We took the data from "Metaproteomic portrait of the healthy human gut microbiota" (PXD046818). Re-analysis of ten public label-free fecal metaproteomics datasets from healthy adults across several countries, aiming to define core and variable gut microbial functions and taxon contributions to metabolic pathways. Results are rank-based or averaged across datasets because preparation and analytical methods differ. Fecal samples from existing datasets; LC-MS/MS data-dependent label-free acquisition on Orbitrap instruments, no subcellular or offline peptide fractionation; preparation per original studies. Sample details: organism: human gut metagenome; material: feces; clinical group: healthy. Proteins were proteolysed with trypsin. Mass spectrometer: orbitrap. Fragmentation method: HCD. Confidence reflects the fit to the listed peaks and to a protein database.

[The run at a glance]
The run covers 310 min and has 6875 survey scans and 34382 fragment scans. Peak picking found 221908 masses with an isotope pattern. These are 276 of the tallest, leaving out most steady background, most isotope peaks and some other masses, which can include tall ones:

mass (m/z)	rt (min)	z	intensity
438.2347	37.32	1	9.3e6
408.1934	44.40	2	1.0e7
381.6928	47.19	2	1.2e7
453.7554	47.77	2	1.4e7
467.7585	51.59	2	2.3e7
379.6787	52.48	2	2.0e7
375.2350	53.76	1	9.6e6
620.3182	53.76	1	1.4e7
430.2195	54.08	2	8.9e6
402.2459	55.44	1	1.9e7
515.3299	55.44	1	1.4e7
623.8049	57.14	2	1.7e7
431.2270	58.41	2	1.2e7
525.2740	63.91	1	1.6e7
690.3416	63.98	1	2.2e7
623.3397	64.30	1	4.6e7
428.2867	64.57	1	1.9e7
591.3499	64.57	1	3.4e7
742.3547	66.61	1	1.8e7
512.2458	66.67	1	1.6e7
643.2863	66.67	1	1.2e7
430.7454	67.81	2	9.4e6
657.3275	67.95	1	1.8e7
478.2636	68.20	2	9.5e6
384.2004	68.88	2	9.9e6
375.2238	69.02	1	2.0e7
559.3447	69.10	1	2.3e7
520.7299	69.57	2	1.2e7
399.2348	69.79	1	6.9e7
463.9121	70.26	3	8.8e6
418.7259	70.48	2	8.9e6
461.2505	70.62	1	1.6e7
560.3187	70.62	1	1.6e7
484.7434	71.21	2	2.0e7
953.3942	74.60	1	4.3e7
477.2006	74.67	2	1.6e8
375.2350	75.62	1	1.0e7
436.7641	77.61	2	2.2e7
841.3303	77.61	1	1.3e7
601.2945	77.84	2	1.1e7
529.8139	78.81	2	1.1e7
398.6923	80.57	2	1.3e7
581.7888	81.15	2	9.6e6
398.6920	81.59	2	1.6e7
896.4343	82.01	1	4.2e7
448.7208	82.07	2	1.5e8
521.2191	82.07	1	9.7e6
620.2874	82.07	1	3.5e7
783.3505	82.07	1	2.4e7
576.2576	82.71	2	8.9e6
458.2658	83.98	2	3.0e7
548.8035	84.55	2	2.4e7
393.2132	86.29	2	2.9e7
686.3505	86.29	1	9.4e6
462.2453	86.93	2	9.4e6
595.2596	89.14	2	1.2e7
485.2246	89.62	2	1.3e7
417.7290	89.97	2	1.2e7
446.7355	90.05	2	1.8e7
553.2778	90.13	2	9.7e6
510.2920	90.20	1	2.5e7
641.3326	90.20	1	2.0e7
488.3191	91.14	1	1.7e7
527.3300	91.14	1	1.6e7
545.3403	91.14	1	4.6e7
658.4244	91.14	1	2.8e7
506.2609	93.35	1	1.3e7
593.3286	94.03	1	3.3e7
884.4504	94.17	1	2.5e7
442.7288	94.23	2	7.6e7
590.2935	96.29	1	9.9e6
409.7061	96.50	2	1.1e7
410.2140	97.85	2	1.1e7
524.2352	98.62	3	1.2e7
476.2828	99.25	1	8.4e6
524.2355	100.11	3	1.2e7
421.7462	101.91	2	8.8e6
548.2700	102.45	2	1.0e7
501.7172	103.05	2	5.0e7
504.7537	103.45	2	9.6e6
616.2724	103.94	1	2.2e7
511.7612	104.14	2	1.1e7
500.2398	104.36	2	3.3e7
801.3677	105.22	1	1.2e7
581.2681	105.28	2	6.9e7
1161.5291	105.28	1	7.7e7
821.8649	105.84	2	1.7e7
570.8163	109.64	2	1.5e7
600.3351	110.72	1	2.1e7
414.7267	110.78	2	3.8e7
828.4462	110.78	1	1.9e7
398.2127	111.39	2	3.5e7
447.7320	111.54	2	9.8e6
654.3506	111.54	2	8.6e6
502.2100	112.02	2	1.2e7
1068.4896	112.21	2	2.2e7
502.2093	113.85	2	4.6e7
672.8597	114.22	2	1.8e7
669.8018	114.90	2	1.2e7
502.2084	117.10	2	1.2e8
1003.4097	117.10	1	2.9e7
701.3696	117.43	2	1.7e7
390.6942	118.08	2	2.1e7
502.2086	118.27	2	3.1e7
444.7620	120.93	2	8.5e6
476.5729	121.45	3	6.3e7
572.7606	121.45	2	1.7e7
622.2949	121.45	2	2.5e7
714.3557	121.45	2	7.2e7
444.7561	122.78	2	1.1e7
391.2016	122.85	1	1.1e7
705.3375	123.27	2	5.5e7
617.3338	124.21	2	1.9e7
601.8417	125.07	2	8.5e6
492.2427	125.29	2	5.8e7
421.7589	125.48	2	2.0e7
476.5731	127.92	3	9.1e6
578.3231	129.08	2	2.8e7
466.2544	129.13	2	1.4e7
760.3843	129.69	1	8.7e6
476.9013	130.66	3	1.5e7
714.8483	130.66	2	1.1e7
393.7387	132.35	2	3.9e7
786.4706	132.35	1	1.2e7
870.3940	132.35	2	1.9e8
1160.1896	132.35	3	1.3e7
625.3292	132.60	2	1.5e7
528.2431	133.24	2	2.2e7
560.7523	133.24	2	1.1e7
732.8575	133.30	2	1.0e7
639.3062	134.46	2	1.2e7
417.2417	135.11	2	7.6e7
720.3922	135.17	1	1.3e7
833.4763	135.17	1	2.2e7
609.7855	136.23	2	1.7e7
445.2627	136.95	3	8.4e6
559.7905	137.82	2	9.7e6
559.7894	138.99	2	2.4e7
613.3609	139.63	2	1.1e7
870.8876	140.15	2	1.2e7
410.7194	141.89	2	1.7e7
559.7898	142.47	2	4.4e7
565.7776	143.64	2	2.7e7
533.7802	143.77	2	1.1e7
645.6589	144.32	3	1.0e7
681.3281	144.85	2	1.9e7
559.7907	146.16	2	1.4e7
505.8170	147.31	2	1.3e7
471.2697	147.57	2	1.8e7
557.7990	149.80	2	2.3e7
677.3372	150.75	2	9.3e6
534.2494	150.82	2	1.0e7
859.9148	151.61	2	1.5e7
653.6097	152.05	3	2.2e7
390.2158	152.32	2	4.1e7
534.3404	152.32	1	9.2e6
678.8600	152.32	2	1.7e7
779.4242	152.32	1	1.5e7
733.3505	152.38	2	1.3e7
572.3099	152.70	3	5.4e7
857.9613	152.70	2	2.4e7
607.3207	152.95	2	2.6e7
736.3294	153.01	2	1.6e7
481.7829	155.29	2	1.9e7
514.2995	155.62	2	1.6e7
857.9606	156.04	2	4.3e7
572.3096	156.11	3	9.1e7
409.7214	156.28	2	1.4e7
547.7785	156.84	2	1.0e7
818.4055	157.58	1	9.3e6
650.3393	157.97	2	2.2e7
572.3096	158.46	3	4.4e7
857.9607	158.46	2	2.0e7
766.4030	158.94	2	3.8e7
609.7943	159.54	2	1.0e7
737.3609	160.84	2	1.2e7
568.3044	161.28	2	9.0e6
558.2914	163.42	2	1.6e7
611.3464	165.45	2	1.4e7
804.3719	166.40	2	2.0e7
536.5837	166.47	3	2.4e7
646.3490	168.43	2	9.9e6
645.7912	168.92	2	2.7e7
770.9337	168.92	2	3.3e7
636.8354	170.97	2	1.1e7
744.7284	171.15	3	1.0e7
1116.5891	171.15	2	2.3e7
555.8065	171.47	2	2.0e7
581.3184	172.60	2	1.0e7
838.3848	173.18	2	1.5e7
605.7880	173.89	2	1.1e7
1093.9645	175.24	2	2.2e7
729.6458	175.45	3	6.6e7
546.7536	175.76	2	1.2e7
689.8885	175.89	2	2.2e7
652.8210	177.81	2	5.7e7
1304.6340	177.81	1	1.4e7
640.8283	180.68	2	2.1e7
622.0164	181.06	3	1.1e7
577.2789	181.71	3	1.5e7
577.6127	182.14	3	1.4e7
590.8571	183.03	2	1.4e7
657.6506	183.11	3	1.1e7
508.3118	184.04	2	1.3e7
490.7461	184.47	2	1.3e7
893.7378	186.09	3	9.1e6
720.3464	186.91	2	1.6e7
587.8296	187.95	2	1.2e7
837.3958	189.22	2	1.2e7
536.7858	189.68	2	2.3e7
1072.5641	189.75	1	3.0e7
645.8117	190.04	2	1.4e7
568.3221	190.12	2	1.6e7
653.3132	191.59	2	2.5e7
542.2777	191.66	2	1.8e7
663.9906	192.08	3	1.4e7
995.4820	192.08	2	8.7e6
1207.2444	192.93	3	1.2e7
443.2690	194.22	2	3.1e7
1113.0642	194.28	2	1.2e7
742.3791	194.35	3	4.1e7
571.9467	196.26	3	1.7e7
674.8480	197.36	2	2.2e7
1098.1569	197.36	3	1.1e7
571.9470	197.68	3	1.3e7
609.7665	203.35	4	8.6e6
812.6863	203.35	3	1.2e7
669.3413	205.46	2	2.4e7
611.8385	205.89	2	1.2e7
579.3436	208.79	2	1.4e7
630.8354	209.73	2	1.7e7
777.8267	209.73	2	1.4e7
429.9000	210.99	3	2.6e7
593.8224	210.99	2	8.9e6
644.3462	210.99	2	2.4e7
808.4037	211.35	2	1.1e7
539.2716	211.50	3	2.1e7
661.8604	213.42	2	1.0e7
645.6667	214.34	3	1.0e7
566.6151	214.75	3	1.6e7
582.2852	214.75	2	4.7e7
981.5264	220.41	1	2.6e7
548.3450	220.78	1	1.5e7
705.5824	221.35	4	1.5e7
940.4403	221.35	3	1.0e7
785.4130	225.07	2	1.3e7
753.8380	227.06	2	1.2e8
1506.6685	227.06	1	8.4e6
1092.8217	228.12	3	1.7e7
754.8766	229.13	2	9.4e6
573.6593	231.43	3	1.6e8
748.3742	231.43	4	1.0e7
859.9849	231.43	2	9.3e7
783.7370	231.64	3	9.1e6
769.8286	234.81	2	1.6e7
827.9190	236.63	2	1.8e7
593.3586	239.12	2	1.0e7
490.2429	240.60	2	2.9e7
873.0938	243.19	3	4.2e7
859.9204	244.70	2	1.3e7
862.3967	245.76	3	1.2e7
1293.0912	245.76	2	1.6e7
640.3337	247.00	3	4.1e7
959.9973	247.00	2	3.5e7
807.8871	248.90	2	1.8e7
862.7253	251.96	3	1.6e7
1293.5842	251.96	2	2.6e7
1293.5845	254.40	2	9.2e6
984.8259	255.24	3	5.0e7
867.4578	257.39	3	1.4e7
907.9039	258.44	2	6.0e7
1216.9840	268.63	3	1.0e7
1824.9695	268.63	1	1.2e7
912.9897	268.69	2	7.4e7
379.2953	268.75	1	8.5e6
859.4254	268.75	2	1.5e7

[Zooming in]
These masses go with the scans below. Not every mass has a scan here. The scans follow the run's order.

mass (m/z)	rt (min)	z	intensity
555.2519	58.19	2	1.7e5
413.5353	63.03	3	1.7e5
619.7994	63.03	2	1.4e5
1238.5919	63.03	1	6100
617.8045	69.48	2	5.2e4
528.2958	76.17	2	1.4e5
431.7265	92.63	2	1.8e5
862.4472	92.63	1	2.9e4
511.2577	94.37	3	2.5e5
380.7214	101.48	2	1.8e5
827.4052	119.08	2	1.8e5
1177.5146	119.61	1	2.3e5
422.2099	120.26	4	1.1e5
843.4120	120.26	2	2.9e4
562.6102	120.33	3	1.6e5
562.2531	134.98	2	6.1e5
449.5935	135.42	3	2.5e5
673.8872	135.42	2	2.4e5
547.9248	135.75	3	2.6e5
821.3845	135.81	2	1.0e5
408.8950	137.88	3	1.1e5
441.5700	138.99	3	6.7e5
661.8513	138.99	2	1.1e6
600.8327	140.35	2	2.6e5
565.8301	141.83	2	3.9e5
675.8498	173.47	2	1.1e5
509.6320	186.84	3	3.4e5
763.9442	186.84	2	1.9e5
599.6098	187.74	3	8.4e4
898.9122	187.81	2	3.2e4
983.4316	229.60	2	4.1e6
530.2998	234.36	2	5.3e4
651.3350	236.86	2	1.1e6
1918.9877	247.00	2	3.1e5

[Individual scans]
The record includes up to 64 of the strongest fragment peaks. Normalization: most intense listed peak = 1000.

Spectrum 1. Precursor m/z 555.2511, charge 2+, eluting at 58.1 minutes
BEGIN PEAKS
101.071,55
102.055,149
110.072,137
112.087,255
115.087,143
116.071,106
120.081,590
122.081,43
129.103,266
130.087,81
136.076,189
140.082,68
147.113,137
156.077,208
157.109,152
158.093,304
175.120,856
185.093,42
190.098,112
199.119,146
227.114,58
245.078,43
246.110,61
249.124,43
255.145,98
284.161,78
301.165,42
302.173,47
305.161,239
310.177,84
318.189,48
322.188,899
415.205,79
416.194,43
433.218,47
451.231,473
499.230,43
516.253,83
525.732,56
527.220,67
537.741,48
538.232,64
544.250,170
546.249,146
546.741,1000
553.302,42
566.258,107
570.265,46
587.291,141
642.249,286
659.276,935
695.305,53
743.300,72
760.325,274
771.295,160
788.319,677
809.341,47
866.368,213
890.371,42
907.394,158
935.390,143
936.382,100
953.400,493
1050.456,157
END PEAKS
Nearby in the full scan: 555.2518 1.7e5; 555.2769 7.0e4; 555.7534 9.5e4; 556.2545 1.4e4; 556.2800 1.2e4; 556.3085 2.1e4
Best match: RSGNEDEFR (prob. 99%)
Fragment ions: 102.055 = imm(E) | 112.087 = imm(R-NH3) | 120.081 = imm(F) | 157.109 = y1-H2O | 158.093 = y1-NH3 | 175.120 = y1 | 227.114 = b2-NH3 | 245.078 = int(ED) | 301.165 = b3 | 305.161 = y2-NH3 | 322.188 = y2 | 415.205 = b4 | 433.218 = y3-H2O | 451.231 = y3 | 516.253 = a5 | 527.220 = b5-NH3 | 544.250 = b5 | 546.249 = precursor-H2O++ | 546.741 = precursor-NH3++ | 566.258 = y4 | 642.249 = b6-NH3 | 659.276 = b6 | 695.305 = y5 | 760.325 = a7 | 771.295 = b7-NH3 | 788.319 = b7 | 809.341 = y6 | 866.368 = y7 | 907.394 = a8 | 935.390 = b8 | 953.400 = y8

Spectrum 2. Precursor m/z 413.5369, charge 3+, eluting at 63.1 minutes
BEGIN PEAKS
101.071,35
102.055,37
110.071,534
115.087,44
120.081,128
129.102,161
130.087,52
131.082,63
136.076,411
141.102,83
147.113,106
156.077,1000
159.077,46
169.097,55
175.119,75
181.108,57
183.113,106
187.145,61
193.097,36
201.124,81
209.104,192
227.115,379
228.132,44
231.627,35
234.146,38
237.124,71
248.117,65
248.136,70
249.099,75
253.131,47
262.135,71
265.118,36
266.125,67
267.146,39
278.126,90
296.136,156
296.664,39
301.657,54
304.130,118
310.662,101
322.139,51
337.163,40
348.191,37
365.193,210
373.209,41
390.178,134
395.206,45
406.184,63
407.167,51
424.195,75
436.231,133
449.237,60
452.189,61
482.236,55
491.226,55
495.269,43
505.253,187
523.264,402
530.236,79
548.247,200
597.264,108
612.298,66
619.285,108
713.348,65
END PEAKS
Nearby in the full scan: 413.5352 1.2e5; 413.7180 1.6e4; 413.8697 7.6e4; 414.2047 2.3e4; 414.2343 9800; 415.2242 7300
Best match: VQHASPAGTYAH (prob. 99%)
Fragment ions: 101.071 = imm(Q) | 110.071 = imm(H) | 131.082 = int(AS-CO) | 136.076 = imm(Y) | 141.102 = int(PA-CO) | 156.077 = y1 | 159.077 = int(AS) | 169.097 = int(PA) | 209.104 = y2-H2O | 227.115 = y2 | 228.132 = b2 | 237.124 = int(TY-CO) | 253.131 = b5-H2O++ | 262.135 = b5++ | 265.118 = int(TY) | 266.125 = int(QH) | 278.126 = int(HAS-H2O) | 296.136 = int(HAS) | 301.657 = b6-H2O++ | 304.130 = int(GTY-H2O) | 310.662 = b6++ | 322.139 = int(GTY) | 337.163 = int(QHA) | 365.193 = b3 | 390.178 = y3 | 424.195 = int(QHAS) | 436.231 = b4 | 491.226 = y4 | 495.269 = a5 | 505.253 = b5-H2O | 523.264 = b5 | 530.236 = y5-H2O | 548.247 = y5 | 619.285 = y6

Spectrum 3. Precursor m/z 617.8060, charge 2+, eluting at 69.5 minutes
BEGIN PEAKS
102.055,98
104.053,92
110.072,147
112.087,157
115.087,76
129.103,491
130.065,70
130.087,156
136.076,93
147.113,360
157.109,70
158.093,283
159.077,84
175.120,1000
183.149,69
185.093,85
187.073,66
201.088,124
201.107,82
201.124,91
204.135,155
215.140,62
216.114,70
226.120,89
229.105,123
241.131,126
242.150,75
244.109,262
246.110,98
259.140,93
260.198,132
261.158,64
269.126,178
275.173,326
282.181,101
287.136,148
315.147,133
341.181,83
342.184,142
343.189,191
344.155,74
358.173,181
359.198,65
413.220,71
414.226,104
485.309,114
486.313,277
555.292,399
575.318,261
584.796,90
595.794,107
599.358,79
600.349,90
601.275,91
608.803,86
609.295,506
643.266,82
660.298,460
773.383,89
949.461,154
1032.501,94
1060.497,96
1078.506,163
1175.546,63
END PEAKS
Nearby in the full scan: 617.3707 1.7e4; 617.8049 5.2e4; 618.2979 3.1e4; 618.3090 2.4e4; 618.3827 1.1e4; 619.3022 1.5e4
Best match: no confident match

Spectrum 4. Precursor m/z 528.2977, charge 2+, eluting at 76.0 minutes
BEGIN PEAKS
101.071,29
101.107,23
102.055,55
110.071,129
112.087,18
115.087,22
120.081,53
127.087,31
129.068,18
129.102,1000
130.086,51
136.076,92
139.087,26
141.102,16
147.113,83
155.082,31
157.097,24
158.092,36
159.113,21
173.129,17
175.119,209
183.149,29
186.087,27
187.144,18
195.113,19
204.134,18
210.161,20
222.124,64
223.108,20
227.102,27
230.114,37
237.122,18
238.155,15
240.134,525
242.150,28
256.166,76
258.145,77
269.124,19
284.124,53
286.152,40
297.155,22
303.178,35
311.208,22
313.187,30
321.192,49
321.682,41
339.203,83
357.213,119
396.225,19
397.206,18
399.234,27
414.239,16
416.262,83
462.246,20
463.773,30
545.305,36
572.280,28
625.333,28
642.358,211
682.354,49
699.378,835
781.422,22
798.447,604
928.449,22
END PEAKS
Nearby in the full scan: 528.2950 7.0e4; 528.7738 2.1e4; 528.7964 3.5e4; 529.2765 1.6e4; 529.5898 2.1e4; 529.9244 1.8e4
Best match: EKVGPELQR (prob. 99%)
Fragment ions: 101.071 = imm(Q) | 101.107 = imm(K) | 102.055 = a1 | 112.087 = imm(R-NH3) | 127.087 = int(GP-CO) | 129.102 = int(VG-CO) | 155.082 = int(GP) | 157.097 = int(VG) | 158.092 = y1-NH3 | 175.119 = y1 | 227.102 = int(PE) | 240.134 = b2-H2O | 242.150 = int(LQ) | 258.145 = b2 | 284.124 = int(GPE) | 286.152 = y2-NH3 | 303.178 = y2 | 321.682 = y5++ | 339.203 = b3-H2O | 357.213 = b3 | 396.225 = b4-H2O | 397.206 = b4-NH3 | 399.234 = y3-NH3 | 414.239 = b4 | 416.262 = y3 | 463.773 = y8++ | 545.305 = y4 | 625.333 = y5-NH3 | 642.358 = y5 | 682.354 = y6-NH3 | 699.378 = y6 | 781.422 = y7-NH3 | 798.447 = y7

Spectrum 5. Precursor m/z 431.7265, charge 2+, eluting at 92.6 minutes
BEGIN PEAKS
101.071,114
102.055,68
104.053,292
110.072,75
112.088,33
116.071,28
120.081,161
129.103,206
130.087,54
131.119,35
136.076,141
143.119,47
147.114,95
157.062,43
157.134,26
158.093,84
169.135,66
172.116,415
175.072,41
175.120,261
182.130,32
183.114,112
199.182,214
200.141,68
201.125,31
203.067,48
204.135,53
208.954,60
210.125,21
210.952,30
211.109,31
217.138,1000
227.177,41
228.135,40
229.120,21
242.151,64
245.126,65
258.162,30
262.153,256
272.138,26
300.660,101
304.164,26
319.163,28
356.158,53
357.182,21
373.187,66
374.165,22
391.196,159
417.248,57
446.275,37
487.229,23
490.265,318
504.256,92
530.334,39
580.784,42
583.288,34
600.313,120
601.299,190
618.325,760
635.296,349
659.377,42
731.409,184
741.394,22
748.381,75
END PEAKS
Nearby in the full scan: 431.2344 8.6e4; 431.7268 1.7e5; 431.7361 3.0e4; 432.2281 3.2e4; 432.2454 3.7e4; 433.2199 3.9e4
Best match: MIQVESR (prob. 99%)
Fragment ions: 101.071 = imm(Q) | 102.055 = imm(E) | 104.053 = imm(M) | 112.088 = imm(R-NH3) | 158.093 = y1-NH3 | 175.120 = y1 | 200.141 = int(QV-CO) | 201.125 = int(VE-CO) | 211.109 = int(VE-H2O) | 217.138 = a2 | 228.135 = int(QV) | 229.120 = int(VE) | 242.151 = int(IQ) | 245.126 = y2-NH3 | 262.153 = y2 | 300.660 = y5-H2O++ | 373.187 = y3-H2O | 374.165 = y3-NH3 | 391.196 = y3 | 490.265 = y4 | 583.288 = b5-H2O | 600.313 = y5-H2O | 601.299 = b5 | 618.325 = y5 | 731.409 = y6

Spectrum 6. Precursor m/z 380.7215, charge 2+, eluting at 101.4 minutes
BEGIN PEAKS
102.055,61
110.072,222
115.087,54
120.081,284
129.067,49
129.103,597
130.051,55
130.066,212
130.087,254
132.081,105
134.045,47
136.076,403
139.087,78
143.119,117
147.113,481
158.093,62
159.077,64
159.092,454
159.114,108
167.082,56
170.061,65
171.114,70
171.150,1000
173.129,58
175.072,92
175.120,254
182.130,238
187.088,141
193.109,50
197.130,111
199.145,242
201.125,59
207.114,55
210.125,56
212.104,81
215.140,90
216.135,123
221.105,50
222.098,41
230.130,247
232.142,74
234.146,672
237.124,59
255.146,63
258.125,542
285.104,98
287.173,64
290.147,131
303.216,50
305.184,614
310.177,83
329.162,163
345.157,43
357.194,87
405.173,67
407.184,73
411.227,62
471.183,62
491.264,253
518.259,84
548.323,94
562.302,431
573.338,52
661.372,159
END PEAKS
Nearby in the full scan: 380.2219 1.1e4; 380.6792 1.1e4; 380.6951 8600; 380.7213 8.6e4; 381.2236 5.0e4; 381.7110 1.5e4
Best match: VVAWASK (prob. 99%)
Fragment ions: 129.103 = y1-H2O | 130.087 = y1-NH3 | 143.119 = int(VA-CO) | 147.113 = y1 | 159.077 = int(AS) | 159.092 = imm(W) | 171.114 = int(VA) | 171.150 = a2 | 199.145 = b2 | 216.135 = y2-H2O | 230.130 = int(AW-CO) | 234.146 = y2 | 258.125 = int(AW) | 287.173 = y3-H2O | 305.184 = y3 | 329.162 = int(AWA) | 345.157 = int(WAS) | 357.194 = int(VAW) | 491.264 = y4 | 562.302 = y5 | 661.372 = y6

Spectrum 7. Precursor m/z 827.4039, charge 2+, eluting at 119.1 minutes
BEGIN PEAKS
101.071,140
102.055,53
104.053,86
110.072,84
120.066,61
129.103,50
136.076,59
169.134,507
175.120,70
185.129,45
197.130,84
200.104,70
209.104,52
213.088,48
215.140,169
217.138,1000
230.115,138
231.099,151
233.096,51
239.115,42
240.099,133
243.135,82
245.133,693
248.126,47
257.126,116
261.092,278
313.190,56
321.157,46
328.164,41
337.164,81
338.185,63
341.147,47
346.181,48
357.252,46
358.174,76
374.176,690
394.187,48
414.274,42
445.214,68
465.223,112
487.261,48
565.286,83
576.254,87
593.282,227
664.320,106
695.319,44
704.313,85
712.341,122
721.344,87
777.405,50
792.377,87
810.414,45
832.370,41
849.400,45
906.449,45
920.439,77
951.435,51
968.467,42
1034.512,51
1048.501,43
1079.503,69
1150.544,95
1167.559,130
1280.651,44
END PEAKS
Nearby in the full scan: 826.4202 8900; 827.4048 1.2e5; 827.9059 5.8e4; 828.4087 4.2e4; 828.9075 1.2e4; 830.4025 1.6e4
Best match: LMEIAQQQHAQQQT (prob. 99%)
Fragment ions: 101.071 = imm(Q) | 102.055 = y1-H2O | 104.053 = imm(M) | 110.072 = imm(H) | 120.066 = y1 | 185.129 = int(IA) | 200.104 = int(AQ) | 209.104 = int(HA) | 215.140 = int(EI-CO) | 217.138 = a2 | 230.115 = y2-H2O | 231.099 = y2-NH3 | 233.096 = int(ME-CO) | 243.135 = int(EI) | 245.133 = b2 | 248.126 = y2 | 257.126 = int(QQ) | 261.092 = int(ME) | 313.190 = int(IAQ) | 328.164 = int(AQQ) | 337.164 = int(QHA) | 346.181 = a3 | 358.174 = y3-H2O | 374.176 = b3 | 394.187 = int(QQH) | 445.214 = int(MEIA) | 465.223 = int(QQHA) | 487.261 = b4 | 695.319 = y6-NH3 | 712.341 = y6 | 951.435 = y8-NH3 | 968.467 = y8 | 1167.559 = y10 | 1280.651 = y11

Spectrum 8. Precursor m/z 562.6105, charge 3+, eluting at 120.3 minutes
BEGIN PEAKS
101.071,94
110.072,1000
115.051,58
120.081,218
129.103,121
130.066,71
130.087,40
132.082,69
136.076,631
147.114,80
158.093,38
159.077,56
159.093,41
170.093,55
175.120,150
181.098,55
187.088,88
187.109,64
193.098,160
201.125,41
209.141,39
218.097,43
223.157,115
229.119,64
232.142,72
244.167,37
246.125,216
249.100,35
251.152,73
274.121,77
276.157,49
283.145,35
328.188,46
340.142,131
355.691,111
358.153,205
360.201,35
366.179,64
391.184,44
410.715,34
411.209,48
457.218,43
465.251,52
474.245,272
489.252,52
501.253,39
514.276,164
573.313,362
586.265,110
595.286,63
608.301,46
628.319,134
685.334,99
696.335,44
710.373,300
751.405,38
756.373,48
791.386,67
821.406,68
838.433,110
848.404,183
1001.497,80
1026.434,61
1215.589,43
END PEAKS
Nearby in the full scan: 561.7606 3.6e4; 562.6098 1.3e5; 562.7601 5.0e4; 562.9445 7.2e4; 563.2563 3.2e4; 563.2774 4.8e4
Best match: GYHLDVYQHVNNAR (prob. 99%)
Fragment ions: 101.071 = imm(Q) | 110.072 = imm(H) | 136.076 = imm(Y) | 158.093 = y1-NH3 | 175.120 = y1 | 193.098 = a2 | 201.125 = int(LD-CO) | 223.157 = int(HL-CO) | 229.119 = int(LD) | 251.152 = int(HL) | 328.188 = int(LDV) | 340.142 = b3-H2O | 355.691 = y6++ | 358.153 = b3 | 360.201 = y3 | 366.179 = int(HLD) | 411.209 = y7-NH3++ | 457.218 = y4-NH3 | 465.251 = int(HLDV) | 474.245 = y4 | 489.252 = y12+++ | 501.253 = y8++ | 573.313 = y5 | 586.265 = b5 | 608.301 = y10++ | 685.334 = b6 | 710.373 = y6 | 821.406 = y7-NH3 | 838.433 = y7 | 848.404 = b7 | 1001.497 = y8 | 1215.589 = y10

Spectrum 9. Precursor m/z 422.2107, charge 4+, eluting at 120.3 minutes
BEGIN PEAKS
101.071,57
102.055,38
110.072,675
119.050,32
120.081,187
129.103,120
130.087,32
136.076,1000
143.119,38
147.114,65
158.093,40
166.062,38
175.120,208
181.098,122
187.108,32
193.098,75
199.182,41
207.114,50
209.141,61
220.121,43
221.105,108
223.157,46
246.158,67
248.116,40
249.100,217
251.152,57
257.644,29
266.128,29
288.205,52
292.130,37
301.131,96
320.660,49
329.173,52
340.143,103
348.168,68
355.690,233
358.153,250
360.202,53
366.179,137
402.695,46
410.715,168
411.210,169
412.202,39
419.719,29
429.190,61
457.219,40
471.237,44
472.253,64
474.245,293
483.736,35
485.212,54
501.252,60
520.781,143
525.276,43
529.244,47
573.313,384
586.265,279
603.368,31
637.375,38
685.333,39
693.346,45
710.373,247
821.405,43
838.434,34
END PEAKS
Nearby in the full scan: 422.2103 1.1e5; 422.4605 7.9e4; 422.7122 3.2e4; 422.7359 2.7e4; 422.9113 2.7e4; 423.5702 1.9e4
Same neutral mass as scan 8, at another charge and at about the same time. The peaks in common include scan 8's y1, y3, y4, y5, y6, y6++, y7 and y8++.
Best match: GYHLDVYQHVNNAR (prob. 99%)
Fragment ions: 101.071 = imm(Q) | 110.072 = imm(H) | 136.076 = imm(Y) | 158.093 = y1-NH3 | 175.120 = y1 | 193.098 = a2 | 223.157 = int(HL-CO) | 246.158 = y2 | 251.152 = int(HL) | 266.128 = int(QH) | 292.130 = int(YQ) | 301.131 = int(YH) | 340.143 = b3-H2O | 355.690 = y6++ | 358.153 = b3 | 360.202 = y3 | 366.179 = int(HLD) | 411.210 = y7-NH3++ | 419.719 = y7++ | 429.190 = int(YQH) | 457.219 = y4-NH3 | 471.237 = b4 | 474.245 = y4 | 501.252 = y8++ | 529.244 = int(YHLD) | 573.313 = y5 | 586.265 = b5 | 685.333 = b6 | 693.346 = y6-NH3 | 710.373 = y6 | 821.405 = y7-NH3 | 838.434 = y7

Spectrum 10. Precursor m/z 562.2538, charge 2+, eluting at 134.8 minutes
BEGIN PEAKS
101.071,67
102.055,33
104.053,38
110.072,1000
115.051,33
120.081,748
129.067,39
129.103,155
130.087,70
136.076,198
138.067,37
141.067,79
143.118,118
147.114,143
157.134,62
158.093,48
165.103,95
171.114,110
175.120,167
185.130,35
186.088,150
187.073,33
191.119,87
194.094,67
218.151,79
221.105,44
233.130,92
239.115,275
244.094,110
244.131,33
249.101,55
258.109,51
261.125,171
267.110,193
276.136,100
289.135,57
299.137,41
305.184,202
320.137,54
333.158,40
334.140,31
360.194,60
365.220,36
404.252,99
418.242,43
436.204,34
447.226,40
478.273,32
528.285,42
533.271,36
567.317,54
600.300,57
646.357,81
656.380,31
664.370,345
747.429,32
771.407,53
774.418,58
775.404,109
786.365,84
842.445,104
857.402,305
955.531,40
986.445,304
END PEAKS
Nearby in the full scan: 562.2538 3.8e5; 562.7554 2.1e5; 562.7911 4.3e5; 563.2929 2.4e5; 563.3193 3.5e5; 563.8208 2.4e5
Best match: HEAGEFFMR (prob. 99%)
Fragment ions: 101.071 = int(AG-CO) | 102.055 = imm(E) | 104.053 = imm(M) | 110.072 = imm(H) | 120.081 = imm(F) | 129.067 = int(AG) | 158.093 = y1-NH3 | 175.120 = y1 | 187.073 = int(GE) | 239.115 = a2 | 249.101 = b2-H2O | 258.109 = int(EAG) | 267.110 = b2 | 289.135 = y2-NH3 | 320.137 = b3-H2O | 334.140 = int(GEF) | 436.204 = y3-NH3 | 600.300 = y4 | 786.365 = y6 | 857.402 = y7 | 986.445 = y8

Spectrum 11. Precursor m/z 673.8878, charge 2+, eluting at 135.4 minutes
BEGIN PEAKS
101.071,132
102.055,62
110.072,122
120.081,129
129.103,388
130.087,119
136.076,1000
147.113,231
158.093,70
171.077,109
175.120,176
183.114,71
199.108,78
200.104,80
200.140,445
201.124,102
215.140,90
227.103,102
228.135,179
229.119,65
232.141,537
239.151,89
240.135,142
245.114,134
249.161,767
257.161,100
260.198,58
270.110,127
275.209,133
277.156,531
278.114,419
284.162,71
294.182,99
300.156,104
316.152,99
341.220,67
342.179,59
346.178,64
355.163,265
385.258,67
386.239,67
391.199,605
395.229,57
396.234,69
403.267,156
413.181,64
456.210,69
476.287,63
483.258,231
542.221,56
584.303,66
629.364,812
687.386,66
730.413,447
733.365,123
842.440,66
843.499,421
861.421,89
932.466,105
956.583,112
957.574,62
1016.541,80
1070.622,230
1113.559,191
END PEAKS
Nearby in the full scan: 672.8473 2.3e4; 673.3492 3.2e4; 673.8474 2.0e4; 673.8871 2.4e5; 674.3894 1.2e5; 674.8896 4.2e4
Best match: IYNILTPEQKK (prob. 99%)
Fragment ions: 101.071 = imm(Q) | 102.055 = imm(E) | 129.103 = y1-H2O | 130.087 = y1-NH3 | 136.076 = imm(Y) | 147.113 = y1 | 199.108 = int(TP) | 200.140 = int(NI-CO) | 215.140 = int(LT) | 227.103 = int(PE) | 228.135 = int(NI) | 249.161 = a2 | 257.161 = int(QK) | 275.209 = y2 | 277.156 = b2 | 278.114 = int(YN) | 341.220 = int(NIL) | 355.163 = int(PEQ) | 385.258 = y3-H2O | 386.239 = y3-NH3 | 391.199 = b3 | 403.267 = y3 | 456.210 = int(TPEQ) | 483.258 = int(PEQK) | 629.364 = y5 | 730.413 = y6 | 843.499 = y7 | 956.583 = y8 | 1070.622 = y9

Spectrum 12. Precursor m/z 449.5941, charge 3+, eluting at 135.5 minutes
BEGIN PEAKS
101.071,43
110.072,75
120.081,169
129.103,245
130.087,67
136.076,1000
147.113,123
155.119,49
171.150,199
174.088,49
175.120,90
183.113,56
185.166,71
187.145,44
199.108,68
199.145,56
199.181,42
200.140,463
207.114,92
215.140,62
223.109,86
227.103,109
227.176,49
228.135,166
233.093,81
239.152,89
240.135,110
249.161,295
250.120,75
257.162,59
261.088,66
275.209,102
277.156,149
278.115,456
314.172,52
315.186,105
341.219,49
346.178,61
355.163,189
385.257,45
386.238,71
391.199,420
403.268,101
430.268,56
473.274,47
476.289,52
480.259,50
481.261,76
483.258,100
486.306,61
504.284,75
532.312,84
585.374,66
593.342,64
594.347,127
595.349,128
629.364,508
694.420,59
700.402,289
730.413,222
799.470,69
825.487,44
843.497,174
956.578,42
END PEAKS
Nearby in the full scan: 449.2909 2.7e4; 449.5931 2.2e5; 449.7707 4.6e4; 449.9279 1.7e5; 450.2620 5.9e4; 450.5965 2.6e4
The same neutral mass as scan 11, at another charge and at about the same time. Shared peaks include scan 11's b3, y1, y2, y3, y5, y6, y7 and y8.
Best match: IYNILTPEQKK (prob. 99%)
Fragment ions: 101.071 = imm(Q) | 129.103 = y1-H2O | 130.087 = y1-NH3 | 136.076 = imm(Y) | 147.113 = y1 | 187.145 = int(LT-CO) | 199.108 = int(TP) | 199.181 = int(IL-CO) | 200.140 = int(NI-CO) | 215.140 = int(LT) | 227.103 = int(PE) | 227.176 = int(IL) | 228.135 = int(NI) | 249.161 = a2 | 250.120 = int(YN-CO) | 257.162 = int(QK) | 275.209 = y2 | 277.156 = b2 | 278.115 = int(YN) | 315.186 = y5++ | 341.219 = int(NIL) | 355.163 = int(PEQ) | 385.257 = y3-H2O | 386.238 = y3-NH3 | 391.199 = b3 | 403.268 = y3 | 476.289 = a4 | 483.258 = int(PEQK) | 504.284 = b4 | 532.312 = y4 | 629.364 = y5 | 700.402 = b6-H2O | 730.413 = y6 | 825.487 = y7-H2O | 843.497 = y7 | 956.578 = y8

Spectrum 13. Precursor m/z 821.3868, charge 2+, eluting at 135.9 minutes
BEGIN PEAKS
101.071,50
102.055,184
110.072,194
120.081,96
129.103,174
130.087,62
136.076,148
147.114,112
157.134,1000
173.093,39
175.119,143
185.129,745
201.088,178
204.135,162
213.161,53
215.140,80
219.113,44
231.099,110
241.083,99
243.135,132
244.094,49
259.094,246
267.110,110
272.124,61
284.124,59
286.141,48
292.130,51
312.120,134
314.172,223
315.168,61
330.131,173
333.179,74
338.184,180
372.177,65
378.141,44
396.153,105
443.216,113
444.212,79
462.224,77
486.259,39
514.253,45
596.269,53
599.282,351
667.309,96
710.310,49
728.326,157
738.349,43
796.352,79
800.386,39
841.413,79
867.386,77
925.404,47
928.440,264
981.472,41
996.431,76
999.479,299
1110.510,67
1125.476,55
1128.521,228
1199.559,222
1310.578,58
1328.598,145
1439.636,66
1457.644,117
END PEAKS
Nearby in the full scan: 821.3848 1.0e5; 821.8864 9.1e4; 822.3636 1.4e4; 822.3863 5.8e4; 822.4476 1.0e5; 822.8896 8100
Best match: ALEEAEASLEHEEGK (prob. 99%)
Fragment ions: 102.055 = imm(E) | 110.072 = imm(H) | 129.103 = y1-H2O | 130.087 = y1-NH3 | 147.114 = y1 | 157.134 = a2 | 173.093 = int(EA-CO) | 185.129 = b2 | 201.088 = int(EA) | 204.135 = y2 | 215.140 = int(LE-CO) | 231.099 = int(EE-CO) | 241.083 = int(EE-H2O) | 243.135 = int(LE) | 259.094 = int(EE) | 267.110 = int(EH) | 272.124 = int(AEA) | 312.120 = int(EEA-H2O) | 314.172 = b3 | 315.168 = y3-H2O | 330.131 = int(EEA) | 333.179 = y3 | 372.177 = int(LEE) | 378.141 = int(EHE-H2O) | 396.153 = int(EHE) | 443.216 = b4 | 444.212 = y4-H2O | 462.224 = y4 | 486.259 = a5 | 514.253 = b5 | 599.282 = y5 | 710.310 = y6-H2O | 728.326 = y6 | 841.413 = y7 | 928.440 = y8 | 981.472 = y9-H2O | 999.479 = y9 | 1110.510 = y10-H2O | 1128.521 = y10 | 1199.559 = y11 | 1328.598 = y12 | 1439.636 = y13-H2O | 1457.644 = y13

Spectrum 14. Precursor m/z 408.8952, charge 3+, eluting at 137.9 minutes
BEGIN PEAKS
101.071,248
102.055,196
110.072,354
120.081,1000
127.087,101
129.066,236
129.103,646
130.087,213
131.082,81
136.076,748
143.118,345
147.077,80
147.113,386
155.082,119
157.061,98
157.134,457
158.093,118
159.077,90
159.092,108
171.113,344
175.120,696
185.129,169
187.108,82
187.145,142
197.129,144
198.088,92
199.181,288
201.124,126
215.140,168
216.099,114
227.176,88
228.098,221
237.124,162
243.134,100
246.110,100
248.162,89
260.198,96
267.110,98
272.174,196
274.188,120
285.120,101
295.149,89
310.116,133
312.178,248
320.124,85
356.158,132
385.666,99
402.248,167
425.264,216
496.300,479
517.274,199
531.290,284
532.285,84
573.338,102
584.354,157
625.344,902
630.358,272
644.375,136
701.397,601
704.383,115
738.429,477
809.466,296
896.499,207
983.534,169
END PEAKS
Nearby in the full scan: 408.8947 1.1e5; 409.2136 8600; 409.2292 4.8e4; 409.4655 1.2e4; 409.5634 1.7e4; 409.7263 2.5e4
Best match: IGASSAIEALHR (prob. 99%)
Fragment ions: 102.055 = imm(E) | 110.072 = imm(H) | 143.118 = a2 | 158.093 = y1-NH3 | 171.113 = b2 | 175.120 = y1 | 198.088 = int(GAS-H2O) | 216.099 = int(GAS) | 228.098 = int(ASS-H2O) | 246.110 = int(ASS) | 295.149 = y2-NH3 | 312.178 = y2 | 425.264 = y3 | 496.300 = y4 | 625.344 = y5 | 738.429 = y6 | 809.466 = y7 | 896.499 = y8 | 983.534 = y9

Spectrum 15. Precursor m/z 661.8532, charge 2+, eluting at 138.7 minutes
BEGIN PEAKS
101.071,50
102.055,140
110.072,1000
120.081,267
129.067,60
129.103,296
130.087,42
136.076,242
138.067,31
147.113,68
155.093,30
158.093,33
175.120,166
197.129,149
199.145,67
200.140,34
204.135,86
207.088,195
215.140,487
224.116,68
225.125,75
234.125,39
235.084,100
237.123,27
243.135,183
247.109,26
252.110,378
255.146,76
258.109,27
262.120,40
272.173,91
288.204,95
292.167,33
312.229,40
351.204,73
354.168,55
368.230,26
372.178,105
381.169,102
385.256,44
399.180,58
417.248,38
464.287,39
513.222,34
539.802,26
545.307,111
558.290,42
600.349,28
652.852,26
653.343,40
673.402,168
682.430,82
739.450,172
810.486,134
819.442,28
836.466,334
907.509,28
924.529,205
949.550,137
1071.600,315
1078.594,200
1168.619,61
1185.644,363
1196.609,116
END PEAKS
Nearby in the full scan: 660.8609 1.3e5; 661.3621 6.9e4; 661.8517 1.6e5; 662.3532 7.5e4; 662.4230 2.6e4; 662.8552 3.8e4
Best match: HNFNAGPSILPR (prob. 99%)
Fragment ions: 101.071 = int(AG-CO) | 110.072 = imm(H) | 120.081 = imm(F) | 129.067 = int(AG) | 158.093 = y1-NH3 | 175.120 = y1 | 224.116 = a2 | 234.125 = int(NF-CO) | 235.084 = b2-NH3 | 252.110 = b2 | 255.146 = y2-NH3 | 262.120 = int(NF) | 272.173 = y2 | 368.230 = y3-NH3 | 381.169 = b3-H2O | 385.256 = y3 | 399.180 = b3 | 513.222 = b4 | 652.852 = precursor-H2O++ | 653.343 = precursor-NH3++ | 682.430 = y6 | 739.450 = y7 | 810.486 = y8 | 907.509 = y9-NH3 | 924.529 = y9 | 1071.600 = y10 | 1168.619 = y11-NH3 | 1185.644 = y11

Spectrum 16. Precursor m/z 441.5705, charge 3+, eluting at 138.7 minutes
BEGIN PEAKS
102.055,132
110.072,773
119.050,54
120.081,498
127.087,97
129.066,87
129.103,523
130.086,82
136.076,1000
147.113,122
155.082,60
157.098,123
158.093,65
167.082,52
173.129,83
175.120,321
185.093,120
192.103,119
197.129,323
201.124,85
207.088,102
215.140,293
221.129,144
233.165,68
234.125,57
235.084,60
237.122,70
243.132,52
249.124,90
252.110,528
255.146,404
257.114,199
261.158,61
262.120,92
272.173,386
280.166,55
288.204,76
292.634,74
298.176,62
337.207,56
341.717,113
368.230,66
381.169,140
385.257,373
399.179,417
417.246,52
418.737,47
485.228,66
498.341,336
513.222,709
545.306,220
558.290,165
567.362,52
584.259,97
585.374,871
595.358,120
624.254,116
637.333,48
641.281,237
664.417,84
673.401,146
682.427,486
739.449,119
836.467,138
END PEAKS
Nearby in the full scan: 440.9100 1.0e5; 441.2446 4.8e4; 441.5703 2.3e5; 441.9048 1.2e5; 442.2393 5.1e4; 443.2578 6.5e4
The same neutral mass as scan 15, in a different charge state and at about the same time. The peaks in common include scan 15's b2, b3, b4, y1, y2, y3, y6 and y7.
Best match: HNFNAGPSILPR (prob. 99%)
Fragment ions: 110.072 = imm(H) | 120.081 = imm(F) | 127.087 = int(GP-CO) | 129.066 = int(AG) | 155.082 = int(GP) | 157.098 = int(PS-CO) | 158.093 = y1-NH3 | 167.082 = int(PS-H2O) | 173.129 = int(SI-CO) | 175.120 = y1 | 185.093 = int(PS) | 201.124 = int(SI) | 234.125 = int(NF-CO) | 235.084 = b2-NH3 | 252.110 = b2 | 255.146 = y2-NH3 | 257.114 = b4++ | 262.120 = int(NF) | 272.173 = y2 | 280.166 = int(PSI-H2O) | 292.634 = b5++ | 298.176 = int(PSI) | 341.717 = y6++ | 368.230 = y3-NH3 | 381.169 = b3-H2O | 385.257 = y3 | 399.179 = b3 | 485.228 = a4 | 498.341 = y4 | 513.222 = b4 | 567.362 = y5-H2O | 584.259 = b5 | 585.374 = y5 | 624.254 = b6-NH3 | 641.281 = b6 | 664.417 = y6-H2O | 682.427 = y6 | 739.449 = y7
Looks chimeric with: EIEIYKQELR (3+), giving 288.204 = y2 | 417.246 = y3 | 545.306 = y4 | 673.401 = y5 | 836.467 = y6

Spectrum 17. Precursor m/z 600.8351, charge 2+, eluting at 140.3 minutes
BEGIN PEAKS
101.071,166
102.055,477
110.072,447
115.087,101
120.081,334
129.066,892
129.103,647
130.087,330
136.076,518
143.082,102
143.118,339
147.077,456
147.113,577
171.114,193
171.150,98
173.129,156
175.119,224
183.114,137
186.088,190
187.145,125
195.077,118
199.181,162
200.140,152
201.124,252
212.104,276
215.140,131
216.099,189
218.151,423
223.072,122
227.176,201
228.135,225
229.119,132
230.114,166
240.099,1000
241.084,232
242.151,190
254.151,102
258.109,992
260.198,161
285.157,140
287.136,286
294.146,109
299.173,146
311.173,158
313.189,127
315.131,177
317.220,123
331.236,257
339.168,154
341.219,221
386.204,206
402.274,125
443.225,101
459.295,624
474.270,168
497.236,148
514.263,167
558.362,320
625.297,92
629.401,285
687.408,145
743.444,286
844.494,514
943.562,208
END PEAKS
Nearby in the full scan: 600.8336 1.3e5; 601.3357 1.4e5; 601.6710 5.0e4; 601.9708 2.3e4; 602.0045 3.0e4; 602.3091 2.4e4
Best match: EQVTNAVGALAK (prob. 99%)
Fragment ions: 101.071 = imm(Q) | 102.055 = a1 | 129.066 = int(GA) | 129.103 = y1-H2O | 130.087 = y1-NH3 | 143.118 = int(AV-CO) | 147.113 = y1 | 171.114 = int(AV) | 186.088 = int(NA) | 200.140 = y2-H2O | 201.124 = y2-NH3 | 216.099 = int(TN) | 218.151 = y2 | 228.135 = int(QV) | 230.114 = a2 | 240.099 = b2-H2O | 241.084 = b2-NH3 | 242.151 = int(GAL) | 258.109 = b2 | 285.157 = int(NAV) | 287.136 = int(TNA) | 299.173 = int(AVGA) | 313.189 = int(GALA) | 331.236 = y3 | 339.168 = b3-H2O | 341.219 = int(VGAL) | 386.204 = int(VTNA) | 402.274 = y4 | 443.225 = int(QVTN) | 459.295 = y5 | 558.362 = y6 | 625.297 = b6-H2O | 629.401 = y7 | 743.444 = y8 | 844.494 = y9 | 943.562 = y10

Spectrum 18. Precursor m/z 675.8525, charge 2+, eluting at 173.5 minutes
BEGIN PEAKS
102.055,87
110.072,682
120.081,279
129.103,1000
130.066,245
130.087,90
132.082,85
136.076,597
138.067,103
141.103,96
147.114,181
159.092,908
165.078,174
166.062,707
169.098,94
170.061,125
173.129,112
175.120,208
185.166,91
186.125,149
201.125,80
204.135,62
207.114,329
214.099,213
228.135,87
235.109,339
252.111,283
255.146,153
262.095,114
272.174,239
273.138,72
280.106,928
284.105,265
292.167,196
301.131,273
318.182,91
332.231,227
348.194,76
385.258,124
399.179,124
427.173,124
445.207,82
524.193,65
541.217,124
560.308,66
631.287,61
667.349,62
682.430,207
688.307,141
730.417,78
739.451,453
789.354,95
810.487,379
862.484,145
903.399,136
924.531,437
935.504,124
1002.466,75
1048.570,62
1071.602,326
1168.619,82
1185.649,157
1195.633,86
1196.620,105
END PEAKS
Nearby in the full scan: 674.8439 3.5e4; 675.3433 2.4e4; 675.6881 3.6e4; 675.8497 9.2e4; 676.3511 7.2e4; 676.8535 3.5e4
Against scan 15, this peptide measures about 28.00 Da heavier. Recurring here: scan 15's y2, y3, y6, y7, y8, y9, y10 and y11. Moved by the same mass: scan 15's b2 to 280.106, b3 to 427.173, b4 to 541.217.
Best match: (fo)-HNFNAGPSILPR (prob. 90%)
Fragment ions: 110.072 = imm(H) | 120.081 = imm(F) | 138.067 = a1 | 166.062 = b1 | 173.129 = int(SI-CO) | 175.120 = y1 | 201.125 = int(SI) | 252.111 = a2 | 255.146 = y2-NH3 | 262.095 = b2-H2O | 272.174 = y2 | 280.106 = b2 | 385.258 = y3 | 399.179 = a3 | 427.173 = b3 | 524.193 = b4-NH3 | 541.217 = b4 | 682.430 = y6 | 739.451 = y7 | 810.487 = y8 | 924.531 = y9 | 1071.602 = y10 | 1168.619 = y11-NH3 | 1185.649 = y11

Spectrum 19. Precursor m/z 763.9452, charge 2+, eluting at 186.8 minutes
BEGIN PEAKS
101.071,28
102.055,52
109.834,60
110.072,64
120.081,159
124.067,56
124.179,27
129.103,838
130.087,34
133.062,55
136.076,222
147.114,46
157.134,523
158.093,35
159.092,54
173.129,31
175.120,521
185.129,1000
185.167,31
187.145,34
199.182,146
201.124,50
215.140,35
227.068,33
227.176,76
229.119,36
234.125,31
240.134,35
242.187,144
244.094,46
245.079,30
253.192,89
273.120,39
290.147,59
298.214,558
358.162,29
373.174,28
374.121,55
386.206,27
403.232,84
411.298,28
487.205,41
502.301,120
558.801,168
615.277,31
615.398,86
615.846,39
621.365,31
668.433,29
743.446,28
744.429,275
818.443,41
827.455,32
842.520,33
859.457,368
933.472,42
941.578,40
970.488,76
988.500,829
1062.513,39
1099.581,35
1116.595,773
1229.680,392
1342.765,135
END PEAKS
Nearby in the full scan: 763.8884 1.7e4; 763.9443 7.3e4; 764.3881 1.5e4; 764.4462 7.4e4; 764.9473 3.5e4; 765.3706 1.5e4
Best match: ALLLKEDEIVIDR (prob. 99%)
Fragment ions: 102.055 = imm(E) | 157.134 = a2 | 158.093 = y1-NH3 | 175.120 = y1 | 185.129 = b2 | 199.182 = int(LL-CO) | 201.124 = int(ID-CO) | 227.068 = int(ED-H2O) | 227.176 = int(LL) | 229.119 = int(ID) | 242.187 = int(LK) | 245.079 = int(ED) | 273.120 = y2-NH3 | 290.147 = y2 | 298.214 = b3 | 358.162 = int(DEI) | 373.174 = int(KED) | 374.121 = int(EDE) | 386.206 = y3-NH3 | 403.232 = y3 | 411.298 = b4 | 487.205 = int(EDEI) | 502.301 = y4 | 558.801 = y9++ | 668.433 = b6 | 744.429 = y6 | 859.457 = y7 | 970.488 = y8-H2O | 988.500 = y8 | 1116.595 = y9 | 1229.680 = y10 | 1342.765 = y11

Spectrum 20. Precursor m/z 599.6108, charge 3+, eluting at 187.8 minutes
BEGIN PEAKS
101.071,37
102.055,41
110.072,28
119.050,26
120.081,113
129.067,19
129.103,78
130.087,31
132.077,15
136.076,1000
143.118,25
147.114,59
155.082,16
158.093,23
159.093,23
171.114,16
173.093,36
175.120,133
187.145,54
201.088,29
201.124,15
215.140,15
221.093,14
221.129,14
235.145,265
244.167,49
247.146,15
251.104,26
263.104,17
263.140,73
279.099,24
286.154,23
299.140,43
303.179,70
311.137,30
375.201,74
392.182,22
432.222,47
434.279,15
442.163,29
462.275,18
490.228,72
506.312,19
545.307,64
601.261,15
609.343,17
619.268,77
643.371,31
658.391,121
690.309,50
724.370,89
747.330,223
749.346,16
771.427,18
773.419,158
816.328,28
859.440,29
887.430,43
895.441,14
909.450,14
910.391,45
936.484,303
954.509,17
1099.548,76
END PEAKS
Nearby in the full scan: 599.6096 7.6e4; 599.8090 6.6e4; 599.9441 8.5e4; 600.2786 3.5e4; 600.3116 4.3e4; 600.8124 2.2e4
Best match: KYGLFDYYGAEDAER (prob. 99%)
Fragment ions: 101.071 = int(GA-CO) | 102.055 = imm(E) | 120.081 = imm(F) | 129.067 = int(GA) | 136.076 = imm(Y) | 143.118 = int(GL-CO) | 158.093 = y1-NH3 | 171.114 = int(GL) | 173.093 = int(AE-CO) | 175.120 = y1 | 201.088 = int(AE) | 221.093 = int(YG) | 251.104 = int(DY-CO) | 263.104 = int(FD) | 279.099 = int(DY) | 286.154 = y2-H2O | 375.201 = y3 | 434.279 = a4 | 442.163 = int(DYY) | 462.275 = b4 | 490.228 = y4 | 601.261 = y5-H2O | 609.343 = b5 | 619.268 = y5 | 690.309 = y6 | 724.370 = b6 | 747.330 = y7 | 859.440 = a7 | 887.430 = b7 | 910.391 = y8
Looks chimeric with: VYYDLLEQR (2+), giving 263.140 = b2 | 303.179 = y2 | 432.222 = y3 | 545.307 = y4 | 658.391 = y5 | 773.419 = y6 | 936.484 = y7 | 1099.548 = y8

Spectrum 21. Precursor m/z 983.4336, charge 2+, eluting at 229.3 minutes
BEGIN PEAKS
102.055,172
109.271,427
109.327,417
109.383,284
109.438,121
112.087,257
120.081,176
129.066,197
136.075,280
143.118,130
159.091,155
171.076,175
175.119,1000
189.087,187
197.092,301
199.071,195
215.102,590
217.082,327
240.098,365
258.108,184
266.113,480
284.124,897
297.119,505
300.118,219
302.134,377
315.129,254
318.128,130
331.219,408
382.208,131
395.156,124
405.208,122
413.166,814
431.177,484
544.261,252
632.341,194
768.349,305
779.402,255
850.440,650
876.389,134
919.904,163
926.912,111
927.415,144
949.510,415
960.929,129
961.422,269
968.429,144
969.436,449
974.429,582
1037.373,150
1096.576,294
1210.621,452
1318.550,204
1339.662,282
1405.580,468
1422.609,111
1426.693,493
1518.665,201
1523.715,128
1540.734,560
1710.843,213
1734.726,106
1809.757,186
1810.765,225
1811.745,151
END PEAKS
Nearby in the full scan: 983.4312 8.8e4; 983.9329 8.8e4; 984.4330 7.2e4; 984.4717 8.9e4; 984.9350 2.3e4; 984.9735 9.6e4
Best match: not identified

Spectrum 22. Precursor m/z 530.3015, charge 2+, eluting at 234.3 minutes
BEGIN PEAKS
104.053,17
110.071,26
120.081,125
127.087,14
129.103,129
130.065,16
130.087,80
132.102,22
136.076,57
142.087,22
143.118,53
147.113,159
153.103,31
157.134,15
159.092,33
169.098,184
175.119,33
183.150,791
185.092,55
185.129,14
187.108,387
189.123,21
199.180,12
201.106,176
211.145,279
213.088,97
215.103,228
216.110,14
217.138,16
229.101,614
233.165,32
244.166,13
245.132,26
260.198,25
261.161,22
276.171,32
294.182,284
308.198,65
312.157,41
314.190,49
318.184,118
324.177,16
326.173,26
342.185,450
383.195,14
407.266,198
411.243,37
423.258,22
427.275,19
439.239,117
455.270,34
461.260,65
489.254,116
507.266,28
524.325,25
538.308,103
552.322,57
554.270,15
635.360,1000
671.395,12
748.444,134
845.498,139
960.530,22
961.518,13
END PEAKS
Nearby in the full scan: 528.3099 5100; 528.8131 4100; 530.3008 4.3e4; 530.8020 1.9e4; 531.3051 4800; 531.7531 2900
Best match: VDPLPMIFK (prob. 99%)
Fragment ions: 104.053 = imm(M) | 120.081 = imm(F) | 129.103 = y1-H2O | 130.087 = y1-NH3 | 147.113 = y1 | 183.150 = int(PL-CO) | 185.092 = int(DP-CO) | 187.108 = a2 | 201.106 = int(PM-CO) | 211.145 = int(PL) | 213.088 = int(DP) | 215.103 = b2 | 217.138 = int(MI-CO) | 229.101 = int(PM) | 233.165 = int(IF-CO) | 245.132 = int(MI) | 261.161 = int(IF) | 276.171 = y2-H2O | 294.182 = y2 | 308.198 = int(PLP) | 312.157 = b3 | 318.184 = y5++ | 326.173 = int(DPL) | 342.185 = int(LPM) | 407.266 = y3 | 439.239 = int(PLPM) | 455.270 = int(LPMI) | 489.254 = int(PMIF) | 538.308 = y4 | 552.322 = int(PLPMI) | 635.360 = y5 | 748.444 = y6 | 845.498 = y7 | 960.530 = y8

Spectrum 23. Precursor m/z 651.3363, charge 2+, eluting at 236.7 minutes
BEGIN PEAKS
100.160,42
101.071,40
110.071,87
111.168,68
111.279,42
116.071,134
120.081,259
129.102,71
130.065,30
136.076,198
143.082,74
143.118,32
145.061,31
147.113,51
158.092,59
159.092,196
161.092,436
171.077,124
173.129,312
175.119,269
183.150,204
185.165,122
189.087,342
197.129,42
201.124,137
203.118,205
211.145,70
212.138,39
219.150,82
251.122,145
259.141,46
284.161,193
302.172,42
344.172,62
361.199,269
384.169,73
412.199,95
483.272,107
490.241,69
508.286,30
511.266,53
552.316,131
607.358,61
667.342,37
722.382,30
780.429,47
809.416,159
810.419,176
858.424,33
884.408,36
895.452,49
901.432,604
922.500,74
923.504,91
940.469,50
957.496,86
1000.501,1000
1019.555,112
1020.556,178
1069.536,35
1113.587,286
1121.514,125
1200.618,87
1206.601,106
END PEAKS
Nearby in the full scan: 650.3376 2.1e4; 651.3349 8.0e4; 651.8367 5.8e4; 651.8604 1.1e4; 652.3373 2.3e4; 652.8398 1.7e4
Best match: no reliable match

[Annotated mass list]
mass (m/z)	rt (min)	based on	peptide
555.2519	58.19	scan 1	RSGNEDEFR
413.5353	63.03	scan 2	VQHASPAGTYAH
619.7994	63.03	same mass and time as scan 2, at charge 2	VQHASPAGTYAH
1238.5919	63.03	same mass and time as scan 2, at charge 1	VQHASPAGTYAH
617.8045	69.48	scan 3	unknown
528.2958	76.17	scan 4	EKVGPELQR
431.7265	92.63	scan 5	MIQVESR
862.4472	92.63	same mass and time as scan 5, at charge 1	MIQVESR
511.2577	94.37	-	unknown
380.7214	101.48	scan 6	VVAWASK
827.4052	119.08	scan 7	LMEIAQQQHAQQQT
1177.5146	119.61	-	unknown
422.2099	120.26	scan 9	GYHLDVYQHVNNAR
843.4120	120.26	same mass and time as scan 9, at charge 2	GYHLDVYQHVNNAR
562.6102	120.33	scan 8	GYHLDVYQHVNNAR
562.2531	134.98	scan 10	HEAGEFFMR
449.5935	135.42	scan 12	IYNILTPEQKK
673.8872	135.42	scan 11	IYNILTPEQKK
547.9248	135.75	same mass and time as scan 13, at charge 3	ALEEAEASLEHEEGK
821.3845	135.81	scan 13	ALEEAEASLEHEEGK
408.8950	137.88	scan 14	IGASSAIEALHR
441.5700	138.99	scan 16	HNFNAGPSILPR
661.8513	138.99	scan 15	HNFNAGPSILPR
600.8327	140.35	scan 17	EQVTNAVGALAK
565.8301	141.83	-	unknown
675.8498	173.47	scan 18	(fo)-HNFNAGPSILPR
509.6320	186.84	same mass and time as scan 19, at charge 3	ALLLKEDEIVIDR
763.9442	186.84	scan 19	ALLLKEDEIVIDR
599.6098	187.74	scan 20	KYGLFDYYGAEDAER
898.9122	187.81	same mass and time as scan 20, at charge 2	KYGLFDYYGAEDAER
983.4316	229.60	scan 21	unknown
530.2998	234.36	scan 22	VDPLPMIFK
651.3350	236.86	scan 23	unknown
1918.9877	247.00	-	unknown